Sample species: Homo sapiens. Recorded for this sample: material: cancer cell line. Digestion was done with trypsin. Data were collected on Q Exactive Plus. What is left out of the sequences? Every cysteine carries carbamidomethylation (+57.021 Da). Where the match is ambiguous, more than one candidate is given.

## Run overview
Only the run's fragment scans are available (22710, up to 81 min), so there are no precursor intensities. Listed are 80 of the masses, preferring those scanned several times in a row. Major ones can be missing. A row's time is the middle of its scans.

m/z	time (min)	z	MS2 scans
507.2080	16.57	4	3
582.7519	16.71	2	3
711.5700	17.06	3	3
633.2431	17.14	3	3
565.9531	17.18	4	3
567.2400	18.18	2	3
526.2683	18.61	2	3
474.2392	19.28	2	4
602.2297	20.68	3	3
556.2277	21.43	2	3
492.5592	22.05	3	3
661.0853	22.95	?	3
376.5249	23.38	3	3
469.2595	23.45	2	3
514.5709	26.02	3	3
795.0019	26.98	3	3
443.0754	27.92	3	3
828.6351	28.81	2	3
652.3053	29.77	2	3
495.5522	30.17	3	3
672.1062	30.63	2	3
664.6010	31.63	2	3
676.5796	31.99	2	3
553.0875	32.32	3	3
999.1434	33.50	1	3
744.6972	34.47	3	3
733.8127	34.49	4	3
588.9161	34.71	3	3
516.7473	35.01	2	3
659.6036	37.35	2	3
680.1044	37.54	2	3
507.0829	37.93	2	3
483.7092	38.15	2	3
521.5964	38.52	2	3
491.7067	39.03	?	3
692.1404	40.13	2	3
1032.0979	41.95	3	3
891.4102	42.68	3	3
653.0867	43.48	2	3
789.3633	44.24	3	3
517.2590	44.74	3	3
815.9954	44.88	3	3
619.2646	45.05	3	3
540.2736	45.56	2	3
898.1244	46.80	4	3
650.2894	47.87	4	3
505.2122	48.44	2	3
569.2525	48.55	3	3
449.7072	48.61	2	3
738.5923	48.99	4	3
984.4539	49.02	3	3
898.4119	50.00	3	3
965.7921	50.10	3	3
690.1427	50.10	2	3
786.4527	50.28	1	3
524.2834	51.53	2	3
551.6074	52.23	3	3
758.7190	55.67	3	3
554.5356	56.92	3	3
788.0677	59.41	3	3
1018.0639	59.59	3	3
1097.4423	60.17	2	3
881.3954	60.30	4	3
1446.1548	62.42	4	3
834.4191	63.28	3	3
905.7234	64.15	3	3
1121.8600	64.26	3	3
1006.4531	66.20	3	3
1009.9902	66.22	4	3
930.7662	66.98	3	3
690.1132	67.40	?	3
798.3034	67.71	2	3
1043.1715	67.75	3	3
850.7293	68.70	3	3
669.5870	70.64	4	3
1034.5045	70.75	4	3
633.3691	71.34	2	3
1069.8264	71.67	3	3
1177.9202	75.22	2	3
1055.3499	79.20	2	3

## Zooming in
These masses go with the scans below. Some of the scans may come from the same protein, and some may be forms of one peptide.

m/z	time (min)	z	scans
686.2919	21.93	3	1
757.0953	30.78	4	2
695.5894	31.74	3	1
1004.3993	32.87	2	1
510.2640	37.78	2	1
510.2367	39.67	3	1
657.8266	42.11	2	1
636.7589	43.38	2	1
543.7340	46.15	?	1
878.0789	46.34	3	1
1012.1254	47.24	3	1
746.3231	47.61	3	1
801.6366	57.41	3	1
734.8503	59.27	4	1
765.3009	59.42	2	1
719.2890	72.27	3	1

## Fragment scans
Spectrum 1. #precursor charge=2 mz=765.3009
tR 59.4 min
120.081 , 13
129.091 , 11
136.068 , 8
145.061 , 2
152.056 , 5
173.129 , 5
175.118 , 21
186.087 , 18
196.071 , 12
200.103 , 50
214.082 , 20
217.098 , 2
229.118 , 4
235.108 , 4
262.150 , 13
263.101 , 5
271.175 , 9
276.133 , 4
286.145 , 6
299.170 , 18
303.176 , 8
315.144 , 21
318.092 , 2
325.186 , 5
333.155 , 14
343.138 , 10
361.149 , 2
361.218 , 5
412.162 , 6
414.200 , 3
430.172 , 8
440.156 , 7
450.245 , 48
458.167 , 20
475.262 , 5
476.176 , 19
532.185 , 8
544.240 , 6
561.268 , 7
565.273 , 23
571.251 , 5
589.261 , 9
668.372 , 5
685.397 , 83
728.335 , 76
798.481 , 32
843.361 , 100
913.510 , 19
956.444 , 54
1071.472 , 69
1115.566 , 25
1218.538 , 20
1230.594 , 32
Proposed peptide: GSS(+79.97)FDLDYDFQR (85%); GS(+79.97)SFDLDYDFQR (15%)
The doubt is over which residue is modified.
Protein: a variant or close relative of Heterogeneous nuclear ribonucleoproteins C1/C2 (HNRNPC, P07910)
Annotated peaks under the best match: 175.118 y(1), 303.176 y(2), 450.245 y(3), 565.273 y(4), 728.335 y(5), 843.361 y(6), 956.444 y(7), 1071.472 y(8), 1218.538 y(9), 145.061 b(2), 214.082 b(3)-H3PO4, 361.149 b(4)-H3PO4, 476.176 b(5)-H3PO4, 589.261 b(6)-H3PO4, 229.118 DL internal, 235.108 FD-CO internal, 263.101 FD internal, 276.133 FQ internal, 120.081 imm F

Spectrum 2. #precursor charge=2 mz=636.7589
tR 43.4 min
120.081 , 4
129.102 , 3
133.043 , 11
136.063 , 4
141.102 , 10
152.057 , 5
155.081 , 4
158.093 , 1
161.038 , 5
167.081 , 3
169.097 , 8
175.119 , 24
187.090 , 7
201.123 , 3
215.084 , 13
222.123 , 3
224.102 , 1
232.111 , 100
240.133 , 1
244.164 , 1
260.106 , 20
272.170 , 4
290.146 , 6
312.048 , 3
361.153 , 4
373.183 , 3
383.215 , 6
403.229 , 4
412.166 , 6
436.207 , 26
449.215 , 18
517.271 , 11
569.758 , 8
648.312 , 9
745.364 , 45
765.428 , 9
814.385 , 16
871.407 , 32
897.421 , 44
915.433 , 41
Proposed peptide: CVTS(+79.97)PMNIDR (99%)
Protein: Histone-lysine N-methyltransferase EHMT1 (EHMT1, Q9H9B1)
Annotated peaks: 175.119 y(1), 290.146 y(2), 403.229 y(3), 517.271 y(4), 648.312 y(5), 745.364 y(6), 373.183 y(6)++, 260.106 b(2), 361.153 b(3), 158.093 y(1)-NH3, 814.385 y(7)-H3PO4, 915.433 y(8)-H3PO4, 133.043 a(1), 232.111 a(2), 201.123 VT internal

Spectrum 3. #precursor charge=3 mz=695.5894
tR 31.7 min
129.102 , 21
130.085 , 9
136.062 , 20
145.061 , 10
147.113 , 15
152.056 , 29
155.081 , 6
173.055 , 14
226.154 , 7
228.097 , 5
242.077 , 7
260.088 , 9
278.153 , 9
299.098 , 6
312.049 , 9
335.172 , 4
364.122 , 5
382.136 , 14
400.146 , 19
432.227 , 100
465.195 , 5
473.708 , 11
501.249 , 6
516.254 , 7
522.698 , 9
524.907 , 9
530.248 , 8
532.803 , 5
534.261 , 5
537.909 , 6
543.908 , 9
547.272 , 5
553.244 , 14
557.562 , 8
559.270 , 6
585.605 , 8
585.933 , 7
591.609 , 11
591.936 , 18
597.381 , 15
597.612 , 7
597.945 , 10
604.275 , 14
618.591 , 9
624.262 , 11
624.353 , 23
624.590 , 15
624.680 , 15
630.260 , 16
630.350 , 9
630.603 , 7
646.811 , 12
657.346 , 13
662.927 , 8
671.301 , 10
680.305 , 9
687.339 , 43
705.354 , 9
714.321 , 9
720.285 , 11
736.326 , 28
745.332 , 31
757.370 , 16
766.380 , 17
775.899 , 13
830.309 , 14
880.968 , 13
Proposed peptide: DGSGT(+79.97)PSRHS(+79.97)LSGSS(+79.97)PGMK (35%); DGSGT(+79.97)PS(+79.97)RHSLSGSS(+79.97)PGMK (20%); DGS(+79.97)GTPSRHS(+79.97)LSGSS(+79.97)PGMK (10%); DGS(+79.97)GTPS(+79.97)RHSLSGSS(+79.97)PGMK (5%); another sequence or form (30%)
The doubt is over which residue is modified.
Protein: Serine/arginine repetitive matrix protein 2 (SRRM2, Q9UQ35), if the peptide is right
Annotated peaks under the best match: 147.113 y(1), 278.153 y(2), 335.172 y(3), 432.227 y(4), 830.309 y(8), 173.055 b(2), 260.088 b(3), 129.102 y(1)-H2O, 130.085 y(1)-NH3, 501.249 y(5)-H3PO4, 745.332 y(14)-H3PO4++, 242.077 b(3)-H2O, 299.098 b(4)-H2O, 400.146 b(5)-H3PO4, 522.698 b(10)-H3PO4++, 145.061 a(2), 662.927 precursor-H3PO4+++

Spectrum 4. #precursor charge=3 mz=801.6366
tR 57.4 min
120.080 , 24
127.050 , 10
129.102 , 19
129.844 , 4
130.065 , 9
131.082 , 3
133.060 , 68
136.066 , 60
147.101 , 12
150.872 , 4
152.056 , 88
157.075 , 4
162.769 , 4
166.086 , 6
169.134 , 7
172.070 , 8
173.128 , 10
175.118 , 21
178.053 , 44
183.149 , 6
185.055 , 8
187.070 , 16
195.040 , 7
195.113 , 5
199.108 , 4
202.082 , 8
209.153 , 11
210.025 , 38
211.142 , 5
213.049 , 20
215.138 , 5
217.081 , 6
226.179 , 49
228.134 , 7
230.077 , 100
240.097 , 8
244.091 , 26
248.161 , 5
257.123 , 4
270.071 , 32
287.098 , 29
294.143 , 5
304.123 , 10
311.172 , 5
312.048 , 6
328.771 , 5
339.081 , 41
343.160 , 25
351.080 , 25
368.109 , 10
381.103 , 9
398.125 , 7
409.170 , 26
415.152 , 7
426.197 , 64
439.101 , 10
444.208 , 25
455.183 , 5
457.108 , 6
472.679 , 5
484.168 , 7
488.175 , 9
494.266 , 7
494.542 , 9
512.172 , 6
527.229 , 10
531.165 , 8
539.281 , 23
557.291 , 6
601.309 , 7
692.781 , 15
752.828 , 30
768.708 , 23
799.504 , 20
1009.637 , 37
Proposed peptide: unknown

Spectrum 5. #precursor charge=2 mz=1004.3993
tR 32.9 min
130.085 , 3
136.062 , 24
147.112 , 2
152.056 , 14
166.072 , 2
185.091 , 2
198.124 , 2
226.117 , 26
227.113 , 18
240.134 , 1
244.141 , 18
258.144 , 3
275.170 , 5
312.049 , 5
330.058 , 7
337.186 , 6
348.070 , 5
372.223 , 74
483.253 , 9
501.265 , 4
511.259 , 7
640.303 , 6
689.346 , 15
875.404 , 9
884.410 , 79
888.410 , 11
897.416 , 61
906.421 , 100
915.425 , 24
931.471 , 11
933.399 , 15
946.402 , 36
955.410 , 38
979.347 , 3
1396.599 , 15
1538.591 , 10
Proposed peptide: SRPTS(+79.97)EGS(+79.97)DIESTEPQK (80%); SRPT(+79.97)SEGS(+79.97)DIESTEPQK (20%)
The doubt is over which residue is modified.
Protein: La-related protein 7 (LARP7, Q4G0J3)
Annotated peaks under the best match: 147.112 y(1), 275.170 y(2), 372.223 y(3), 501.265 y(4), 689.346 y(6), 931.471 y(8), 244.141 b(2), 130.085 y(1)-NH3, 258.144 y(2)-NH3, 483.253 y(4)-H2O, 227.113 b(2)-NH3, 511.259 b(5)-H3PO4, 640.303 b(6)-H3PO4, 979.347 b(9)-H3PO4, 1538.591 b(14)-H3PO4, 955.410 precursor-H3PO4++

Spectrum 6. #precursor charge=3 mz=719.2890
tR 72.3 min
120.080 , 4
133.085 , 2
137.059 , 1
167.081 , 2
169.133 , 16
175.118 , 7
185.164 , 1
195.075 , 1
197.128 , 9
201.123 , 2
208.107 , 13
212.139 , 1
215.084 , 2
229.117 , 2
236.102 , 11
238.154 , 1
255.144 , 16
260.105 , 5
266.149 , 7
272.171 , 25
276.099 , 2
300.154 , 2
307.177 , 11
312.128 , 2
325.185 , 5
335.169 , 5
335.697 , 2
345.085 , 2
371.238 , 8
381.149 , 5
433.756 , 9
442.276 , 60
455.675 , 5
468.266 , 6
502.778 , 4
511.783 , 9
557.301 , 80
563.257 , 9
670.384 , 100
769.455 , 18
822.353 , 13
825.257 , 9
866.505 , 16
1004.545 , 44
Proposed peptide: AGMSS(+79.97)NQS(+79.97)ISS(+79.97)PVLDAVPR (40%); AGMS(+79.97)SNQS(+79.97)ISS(+79.97)PVLDAVPR (35%); AGMS(+79.97)S(+79.97)NQSISS(+79.97)PVLDAVPR (15%)
The doubt is over which residue is modified.
Protein: Serine/arginine repetitive matrix protein 2 (SRRM2, Q9UQ35)
Annotated peaks under the best match: 175.118 y(1), 272.171 y(2), 371.238 y(3), 442.276 y(4), 557.301 y(5), 670.384 y(6), 335.697 y(6)++, 769.455 y(7), 866.505 y(8), 433.756 y(8)++, 260.105 b(3), 255.144 y(2)-NH3, 468.266 y(9)-H3PO4++, 511.783 y(10)-H3PO4++, 825.257 b(8)-H3PO4, 169.133 PV-CO internal, 197.128 PV internal, 201.123 IS internal, 229.117 LD internal, 276.099 GMS internal, 300.154 LDA internal

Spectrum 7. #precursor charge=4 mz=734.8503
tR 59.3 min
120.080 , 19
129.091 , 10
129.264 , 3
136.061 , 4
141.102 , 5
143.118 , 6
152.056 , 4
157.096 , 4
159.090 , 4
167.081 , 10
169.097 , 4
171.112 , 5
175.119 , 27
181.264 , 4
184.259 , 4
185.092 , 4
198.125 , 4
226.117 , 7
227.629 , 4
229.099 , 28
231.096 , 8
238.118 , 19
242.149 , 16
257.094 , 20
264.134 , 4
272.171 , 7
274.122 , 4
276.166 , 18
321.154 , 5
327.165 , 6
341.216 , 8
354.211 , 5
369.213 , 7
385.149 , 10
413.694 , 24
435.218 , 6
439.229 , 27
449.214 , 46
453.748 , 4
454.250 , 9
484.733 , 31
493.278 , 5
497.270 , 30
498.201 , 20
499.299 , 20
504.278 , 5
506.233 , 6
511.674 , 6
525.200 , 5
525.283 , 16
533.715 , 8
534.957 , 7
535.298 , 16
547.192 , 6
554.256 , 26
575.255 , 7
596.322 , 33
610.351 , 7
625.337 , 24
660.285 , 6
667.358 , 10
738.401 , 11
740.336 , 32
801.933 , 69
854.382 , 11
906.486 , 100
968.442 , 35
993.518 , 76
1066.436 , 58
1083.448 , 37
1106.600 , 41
Proposed peptide: S(+79.97)PPGAGGS(+79.97)PPGAAVAPSALQLSPAAAAAAAHR (99%)
Protein: Iroquois-class homeodomain protein IRX-3 (IRX3, P78415)
Annotated peaks: 175.119 y(1), 454.250 y(4), 227.629 y(4)++, 525.283 y(5), 596.322 y(6), 667.358 y(7), 738.401 y(8), 906.486 y(10), 453.748 y(10)++, 993.518 y(11), 497.270 y(11)++, 1106.600 y(12), 801.933 y(17)++, 534.957 y(17)+++, 547.192 b(6), 167.081 b(2)-H3PO4, 264.134 b(3)-H3PO4, 321.154 b(4)-H3PO4, 449.214 b(6)-H3PO4, 506.233 b(7)-H3PO4, 1066.436 b(13)-H3PO4, 141.102 AP-CO internal, 143.118 AV-CO internal, 157.096 PS-CO internal, 169.097 AP internal, 171.112 AV internal, 185.092 PS internal, 226.117 PGA internal, 242.149 LQ internal, 327.165 APSA internal, 369.213 PSAL internal, 493.278 PPGAAV internal, 610.351 PSALQL internal

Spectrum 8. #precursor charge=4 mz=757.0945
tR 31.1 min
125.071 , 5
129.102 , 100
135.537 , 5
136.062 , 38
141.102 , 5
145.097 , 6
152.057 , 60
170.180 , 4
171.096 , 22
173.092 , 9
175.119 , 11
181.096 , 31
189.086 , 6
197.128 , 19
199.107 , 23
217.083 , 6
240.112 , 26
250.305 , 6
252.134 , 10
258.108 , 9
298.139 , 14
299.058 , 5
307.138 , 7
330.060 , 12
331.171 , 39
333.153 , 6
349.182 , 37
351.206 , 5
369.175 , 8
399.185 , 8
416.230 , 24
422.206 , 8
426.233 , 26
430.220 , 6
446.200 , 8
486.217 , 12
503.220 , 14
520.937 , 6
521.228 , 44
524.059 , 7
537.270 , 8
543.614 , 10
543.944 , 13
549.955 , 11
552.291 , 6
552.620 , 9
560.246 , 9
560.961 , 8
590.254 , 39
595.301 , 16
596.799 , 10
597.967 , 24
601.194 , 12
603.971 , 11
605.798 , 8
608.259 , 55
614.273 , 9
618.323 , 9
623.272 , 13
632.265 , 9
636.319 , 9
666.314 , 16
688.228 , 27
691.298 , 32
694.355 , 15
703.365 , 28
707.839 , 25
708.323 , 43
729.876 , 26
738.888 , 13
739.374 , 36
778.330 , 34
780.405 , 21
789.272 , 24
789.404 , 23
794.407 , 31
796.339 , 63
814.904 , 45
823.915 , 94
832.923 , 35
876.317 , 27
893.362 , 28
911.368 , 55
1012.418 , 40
Proposed peptide: QEKPAEKPAETPVATS(+79.97)PTATDSTSGDSSR (35%); QEKPAEKPAET(+79.97)PVATSPTATDSTSGDSSR (25%); QEKPAEKPAETPVATSPT(+79.97)ATDSTSGDSSR (10%); QEKPAEKPAETPVAT(+79.97)SPTATDSTSGDSSR (5%); another sequence or form (25%)
The doubt is over which residue is modified.
Protein: UV excision repair protein RAD23 homolog B (RAD23B, P54727), if the peptide is right
Annotated peaks under the best match: 175.119 y(1), 349.182 y(3), 521.228 y(5), 608.259 y(6), 796.339 y(8), 911.368 y(9), 1012.418 y(10), 258.108 b(2), 703.365 b(13)++, 738.888 b(14)++, 789.404 b(15)++, 331.171 y(3)-H2O, 446.200 y(4)-H2O, 503.220 y(5)-H2O, 590.254 y(6)-H2O, 691.298 y(7)-H2O, 778.330 y(8)-H2O, 893.362 y(9)-H2O, 632.265 y(13)-H2O++, 369.175 b(3)-NH3, 537.270 b(5)-NH3, 666.314 b(6)-NH3, 794.407 b(7)-NH3, 596.799 b(11)-NH3++, 694.355 b(13)-H2O++, 729.876 b(14)-H2O++, 780.405 b(15)-H2O++, 823.915 b(16)-H3PO4++, 145.097 AT-CO internal, 173.092 AT internal, 181.096 TP-H2O internal, 189.086 ST internal, 197.128 PV internal, 199.107 TP internal, 217.083 TD internal, 298.139 PAE internal, 399.185 PAET internal, 426.233 EKPA internal, 486.217 PTATD internal

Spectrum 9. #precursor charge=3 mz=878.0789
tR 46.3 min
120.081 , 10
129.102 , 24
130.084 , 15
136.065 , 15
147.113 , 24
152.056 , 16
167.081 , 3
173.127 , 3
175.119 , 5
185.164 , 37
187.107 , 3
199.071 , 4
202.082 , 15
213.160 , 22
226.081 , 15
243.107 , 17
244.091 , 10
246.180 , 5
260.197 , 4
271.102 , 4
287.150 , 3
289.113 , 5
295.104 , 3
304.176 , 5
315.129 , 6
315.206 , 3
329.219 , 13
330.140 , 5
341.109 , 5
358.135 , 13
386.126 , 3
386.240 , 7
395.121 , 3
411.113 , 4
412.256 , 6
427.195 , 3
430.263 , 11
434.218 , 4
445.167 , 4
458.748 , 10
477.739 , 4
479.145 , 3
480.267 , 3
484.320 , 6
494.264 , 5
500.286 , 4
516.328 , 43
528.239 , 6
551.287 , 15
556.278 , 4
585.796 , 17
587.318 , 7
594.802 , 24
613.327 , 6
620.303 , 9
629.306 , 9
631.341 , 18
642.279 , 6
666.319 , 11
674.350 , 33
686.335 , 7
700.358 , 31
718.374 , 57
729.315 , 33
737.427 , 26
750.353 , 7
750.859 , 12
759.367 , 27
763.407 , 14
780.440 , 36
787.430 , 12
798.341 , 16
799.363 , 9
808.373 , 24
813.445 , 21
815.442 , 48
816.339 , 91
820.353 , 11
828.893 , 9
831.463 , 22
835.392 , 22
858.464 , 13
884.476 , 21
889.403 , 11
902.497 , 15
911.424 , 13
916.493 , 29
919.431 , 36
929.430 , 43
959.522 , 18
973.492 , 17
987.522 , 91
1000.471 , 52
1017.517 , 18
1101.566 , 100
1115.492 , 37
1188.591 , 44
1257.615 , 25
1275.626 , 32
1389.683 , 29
Proposed peptide: VLFRPSDTANSSNQDALSSNTS(+79.97)LK (95%)
Protein: ER membrane protein complex subunit 5 (MMGT1, Q8N4V1)
Annotated peaks: 147.113 y(1), 260.197 y(2), 427.195 y(3), 528.239 y(4), 642.279 y(5), 729.315 y(6), 816.339 y(7), 929.430 y(8), 1000.471 y(9), 1115.492 y(10), 213.160 b(2), 516.328 b(4), 815.442 b(7), 916.493 b(8), 458.748 b(8)++, 987.522 b(9), 494.264 b(9)++, 1101.566 b(10), 551.287 b(10)++, 1188.591 b(11), 594.802 b(11)++, 1275.626 b(12), 1389.683 b(13), 759.367 b(14)++, 129.102 y(1)-H2O, 130.084 y(1)-NH3, 329.219 y(3)-H3PO4, 430.263 y(4)-H3PO4, 631.341 y(6)-H3PO4, 718.374 y(7)-H3PO4, 798.341 y(7)-H2O, 831.463 y(8)-H3PO4, 911.424 y(8)-H2O, 902.497 y(9)-H3PO4, 1017.517 y(10)-H3PO4, 585.796 b(11)-H2O++, 1257.615 b(12)-H2O, 629.306 b(12)-H2O++, 686.335 b(13)-H2O++, 750.353 b(14)-H2O++, 750.859 b(14)-NH3++, 808.373 b(15)-NH3++, 185.164 a(2), 959.522 a(9), 202.082 NS internal, 243.107 NQ internal, 244.091 QD internal, 271.102 NSS-H2O internal, 289.113 NSS internal, 304.176 FR internal, 315.129 QDA internal, 330.140 SNQ internal, 358.135 NQD internal, 445.167 SNQD internal, 120.081 imm F

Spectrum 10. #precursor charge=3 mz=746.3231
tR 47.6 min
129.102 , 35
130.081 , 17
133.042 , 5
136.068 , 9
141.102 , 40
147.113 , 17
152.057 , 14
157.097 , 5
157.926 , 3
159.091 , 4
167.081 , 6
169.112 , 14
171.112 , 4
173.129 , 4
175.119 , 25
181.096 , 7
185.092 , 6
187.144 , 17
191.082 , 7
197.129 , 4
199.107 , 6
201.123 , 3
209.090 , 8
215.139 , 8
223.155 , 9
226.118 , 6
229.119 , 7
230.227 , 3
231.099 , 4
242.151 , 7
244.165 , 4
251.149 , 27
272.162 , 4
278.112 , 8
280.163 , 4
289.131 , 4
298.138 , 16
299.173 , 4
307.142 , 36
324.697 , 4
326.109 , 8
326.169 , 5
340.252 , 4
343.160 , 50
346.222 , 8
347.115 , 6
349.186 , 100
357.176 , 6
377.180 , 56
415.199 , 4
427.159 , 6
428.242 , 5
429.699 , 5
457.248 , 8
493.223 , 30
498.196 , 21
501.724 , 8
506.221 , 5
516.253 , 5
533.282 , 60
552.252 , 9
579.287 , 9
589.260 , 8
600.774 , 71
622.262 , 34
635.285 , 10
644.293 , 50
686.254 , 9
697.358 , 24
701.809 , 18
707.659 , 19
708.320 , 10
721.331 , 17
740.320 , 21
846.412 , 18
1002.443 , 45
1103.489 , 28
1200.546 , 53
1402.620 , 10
Proposed peptide: QPS(+79.97)VETLDSPTGSHVEWCK (80%); QPSVET(+79.97)LDSPTGSHVEWCK (20%)
The doubt is over which residue is modified.
Protein: Phosphatidylinositol-3-phosphate phosphatase MTMR1 (MTMR1, Q13613)
Annotated peaks under the best match: 147.113 y(1), 307.142 y(2), 493.223 y(3), 622.262 y(4), 721.331 y(5), 429.699 y(6)++, 1002.443 y(8), 501.724 y(8)++, 1103.489 y(9), 552.252 y(9)++, 1200.546 y(10), 600.774 y(10)++, 644.293 y(11)++, 1402.620 y(12), 701.809 y(12)++, 226.118 b(2), 129.102 y(1)-H2O, 289.131 y(2)-H2O, 635.285 y(11)-H2O++, 209.090 b(2)-NH3, 740.320 precursor-H2O+++, 343.160 SPTG internal, 415.199 VEW internal, 579.287 PTGSHV internal, 133.042 imm C(cam), 159.091 imm W

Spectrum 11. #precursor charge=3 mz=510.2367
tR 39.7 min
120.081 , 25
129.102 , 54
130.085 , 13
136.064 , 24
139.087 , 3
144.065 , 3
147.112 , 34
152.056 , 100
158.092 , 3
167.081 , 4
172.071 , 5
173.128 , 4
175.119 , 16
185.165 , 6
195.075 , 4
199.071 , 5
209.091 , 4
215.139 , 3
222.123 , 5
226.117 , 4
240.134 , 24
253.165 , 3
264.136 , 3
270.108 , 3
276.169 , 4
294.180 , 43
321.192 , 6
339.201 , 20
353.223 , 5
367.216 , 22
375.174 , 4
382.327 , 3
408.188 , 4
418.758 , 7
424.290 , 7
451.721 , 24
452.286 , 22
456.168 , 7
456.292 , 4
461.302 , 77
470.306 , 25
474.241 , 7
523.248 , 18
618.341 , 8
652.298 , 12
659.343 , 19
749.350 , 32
Proposed peptide: EKVIET(+79.97)PENDFK (99%)
Protein: Nuclear speckle splicing regulatory protein 1 (NSRP1, Q9H0G5)
Annotated peaks: 147.112 y(1), 294.180 y(2), 523.248 y(4), 652.298 y(5), 749.350 y(6), 375.174 y(6)++, 470.306 b(4), 129.102 y(1)-H2O, 130.085 y(1)-NH3, 276.169 y(2)-H2O, 240.134 b(2)-H2O, 339.201 b(3)-H2O, 452.286 b(4)-H2O, 456.168 PEND internal, 120.081 imm F

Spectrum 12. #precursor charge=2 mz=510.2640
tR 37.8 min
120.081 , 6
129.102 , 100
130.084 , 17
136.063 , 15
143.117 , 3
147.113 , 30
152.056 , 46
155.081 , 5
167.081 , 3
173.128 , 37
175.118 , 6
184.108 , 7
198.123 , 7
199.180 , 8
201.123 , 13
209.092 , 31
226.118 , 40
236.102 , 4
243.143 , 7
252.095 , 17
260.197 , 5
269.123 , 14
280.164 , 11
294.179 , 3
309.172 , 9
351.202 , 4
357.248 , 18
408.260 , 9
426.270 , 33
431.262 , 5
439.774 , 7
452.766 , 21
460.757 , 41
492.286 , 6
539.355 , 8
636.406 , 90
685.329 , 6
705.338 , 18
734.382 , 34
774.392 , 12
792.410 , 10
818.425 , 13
Proposed peptide: unknown

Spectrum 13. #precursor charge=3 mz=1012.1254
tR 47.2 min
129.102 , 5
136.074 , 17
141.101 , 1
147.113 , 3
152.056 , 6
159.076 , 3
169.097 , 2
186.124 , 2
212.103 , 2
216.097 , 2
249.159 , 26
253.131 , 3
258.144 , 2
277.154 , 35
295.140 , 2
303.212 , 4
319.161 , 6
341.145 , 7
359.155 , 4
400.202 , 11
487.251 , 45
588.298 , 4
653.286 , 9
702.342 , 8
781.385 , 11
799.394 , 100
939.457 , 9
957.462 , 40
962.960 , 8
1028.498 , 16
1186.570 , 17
Proposed peptide: IYISNTFS(+79.97)PSKAEGDSAGTAGTPGGTPAGDK (50%); IYISNTFSPS(+79.97)KAEGDSAGTAGTPGGTPAGDK (10%); IYIS(+79.97)NTFSPSKAEGDSAGTAGTPGGTPAGDK (10%); IYISNTFSPSKAEGDS(+79.97)AGTAGTPGGTPAGDK (10%); another sequence or form (20%)
The doubt is over which residue is modified.
Protein: SWI/SNF-related matrix-associated actin-dependent regulator of chromatin subfamily D member 2 (SMARCD2, Q92925)
Annotated peaks under the best match: 147.113 y(1), 319.161 y(3), 487.251 y(5), 588.298 y(6), 702.342 y(8), 799.394 y(9), 400.202 y(9)++, 957.462 y(11), 1028.498 y(12), 1186.570 y(14), 277.154 b(2), 129.102 y(1)-H2O, 781.385 y(9)-H2O, 939.457 y(11)-H2O, 249.159 a(2), 141.101 PA-CO internal, 159.076 SA internal, 169.097 PA internal, 212.103 PGG internal, 216.097 NT internal, 341.145 PAGD internal, 136.074 imm Y

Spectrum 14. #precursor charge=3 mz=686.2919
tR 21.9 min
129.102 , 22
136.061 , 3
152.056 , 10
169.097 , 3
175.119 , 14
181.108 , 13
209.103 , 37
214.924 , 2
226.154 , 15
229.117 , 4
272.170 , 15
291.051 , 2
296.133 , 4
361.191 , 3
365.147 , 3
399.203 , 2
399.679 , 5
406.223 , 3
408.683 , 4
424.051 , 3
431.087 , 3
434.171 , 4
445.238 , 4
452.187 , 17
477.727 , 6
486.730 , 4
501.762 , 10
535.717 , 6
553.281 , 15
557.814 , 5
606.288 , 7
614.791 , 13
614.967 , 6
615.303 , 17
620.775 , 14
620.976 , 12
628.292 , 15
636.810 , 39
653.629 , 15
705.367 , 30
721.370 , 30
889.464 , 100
Proposed peptide: HASSS(+79.97)PES(+79.97)PKPAPAPGSHR (75%); HASS(+79.97)SPES(+79.97)PKPAPAPGSHR (15%)
The doubt is over which residue is modified.
Protein: Serine/arginine repetitive matrix protein 2 (SRRM2, Q9UQ35)
Annotated peaks under the best match: 175.119 y(1), 399.203 y(3), 553.281 y(5), 721.370 y(7), 361.191 y(7)++, 889.464 y(9), 445.238 y(9)++, 557.814 y(11)++, 209.103 b(2), 296.133 b(3), 705.367 y(14)-H3PO4++, 452.187 b(5)-H3PO4, 535.717 b(10)-H3PO4++, 181.108 a(2), 653.629 precursor-H3PO4+++, 169.097 PA internal, 226.154 PK internal

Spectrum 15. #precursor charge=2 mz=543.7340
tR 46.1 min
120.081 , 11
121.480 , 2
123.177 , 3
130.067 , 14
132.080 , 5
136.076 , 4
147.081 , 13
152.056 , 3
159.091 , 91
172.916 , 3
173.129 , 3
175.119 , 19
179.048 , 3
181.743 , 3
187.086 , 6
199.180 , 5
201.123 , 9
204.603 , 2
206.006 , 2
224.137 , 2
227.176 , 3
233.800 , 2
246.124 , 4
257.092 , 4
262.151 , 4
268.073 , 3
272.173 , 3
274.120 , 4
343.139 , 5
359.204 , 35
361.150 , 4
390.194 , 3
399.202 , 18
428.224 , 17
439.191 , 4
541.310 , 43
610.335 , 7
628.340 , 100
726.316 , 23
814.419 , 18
Proposed peptide: SSWSLS(+79.97)PSR (99%)
Protein: CLK4-associating serine/arginine rich protein (CLASRP, Q8N2M8)
Annotated peaks: 175.119 y(1), 262.151 y(2), 359.204 y(3), 726.316 y(6), 361.150 b(3), 428.224 y(4)-H3PO4, 541.310 y(5)-H3PO4, 628.340 y(6)-H3PO4, 814.419 y(7)-H3PO4, 343.139 b(3)-H2O, 173.129 SL-CO internal, 201.123 SL internal, 246.124 SW-CO internal, 274.120 SW internal, 159.091 imm W

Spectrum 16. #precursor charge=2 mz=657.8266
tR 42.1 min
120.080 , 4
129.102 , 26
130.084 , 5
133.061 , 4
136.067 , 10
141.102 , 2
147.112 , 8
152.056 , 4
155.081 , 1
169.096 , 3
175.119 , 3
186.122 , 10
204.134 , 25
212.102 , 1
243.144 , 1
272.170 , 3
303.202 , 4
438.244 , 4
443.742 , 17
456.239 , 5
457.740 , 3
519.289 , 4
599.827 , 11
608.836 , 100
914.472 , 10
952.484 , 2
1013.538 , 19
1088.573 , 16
Proposed peptide: KGGPGSTLS(+79.97)FVGK (70%); KGGPGS(+79.97)TLSFVGK (20%); KGGPGST(+79.97)LSFVGK (10%)
The doubt is over which residue is modified.
Protein: Telomerase RNA component interacting RNase (TRIR, Q9BQ61)
Annotated peaks under the best match: 147.112 y(1), 204.134 y(2), 303.202 y(3), 186.122 b(2), 243.144 b(3), 129.102 y(1)-H2O, 519.289 y(5)-H3PO4, 1088.573 y(12)-H3PO4, 169.096 b(2)-NH3, 914.472 b(10)-H3PO4, 457.740 b(10)-H3PO4++, 1013.538 b(11)-H3PO4, 608.836 precursor-H3PO4++, 155.081 GP internal, 212.102 GGP internal, 120.080 imm F

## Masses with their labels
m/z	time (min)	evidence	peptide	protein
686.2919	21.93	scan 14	HASSS(+79.97)PES(+79.97)PKPAPAPGSHR (site uncertain)	SRRM2
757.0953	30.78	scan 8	QEKPAEKPAETPVATS(+79.97)PTATDSTSGDSSR (only a guess)	RAD23B, if the peptide is right
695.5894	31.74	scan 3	DGSGT(+79.97)PSRHS(+79.97)LSGSS(+79.97)PGMK (only a guess)	SRRM2, if the peptide is right
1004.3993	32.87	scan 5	SRPTS(+79.97)EGS(+79.97)DIESTEPQK (site uncertain)	LARP7
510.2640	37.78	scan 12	not assigned	-
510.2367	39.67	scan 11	EKVIET(+79.97)PENDFK	NSRP1
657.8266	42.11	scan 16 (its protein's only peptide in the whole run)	KGGPGSTLS(+79.97)FVGK (site uncertain)	TRIR (rests on one peptide)
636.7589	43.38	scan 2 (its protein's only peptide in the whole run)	CVTS(+79.97)PMNIDR	EHMT1 (rests on one peptide)
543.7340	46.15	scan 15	SSWSLS(+79.97)PSR	CLASRP
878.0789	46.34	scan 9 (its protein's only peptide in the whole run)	VLFRPSDTANSSNQDALSSNTS(+79.97)LK	MMGT1 (rests on one peptide)
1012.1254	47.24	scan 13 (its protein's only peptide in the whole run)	IYISNTFS(+79.97)PSKAEGDSAGTAGTPGGTPAGDK (site uncertain)	SMARCD2 (rests on one peptide)
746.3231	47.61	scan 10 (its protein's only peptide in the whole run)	QPS(+79.97)VETLDSPTGSHVEWCK (site uncertain)	MTMR1 (rests on one peptide)
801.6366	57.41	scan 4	not assigned	-
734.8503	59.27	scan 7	S(+79.97)PPGAGGS(+79.97)PPGAAVAPSALQLSPAAAAAAAHR	IRX3
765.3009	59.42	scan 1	GSS(+79.97)FDLDYDFQR (site uncertain)	a variant or close relative of HNRNPC
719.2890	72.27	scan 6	AGMSS(+79.97)NQS(+79.97)ISS(+79.97)PVLDAVPR (site uncertain)	SRRM2

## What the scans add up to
- Scans 6 and 14: 2 peptides of Serine/arginine repetitive matrix protein 2 (SRRM2, Q9UQ35). These scans cover residues 433-451 and 1394-1412 of its 2752 residues. Scan 3 may belong here too.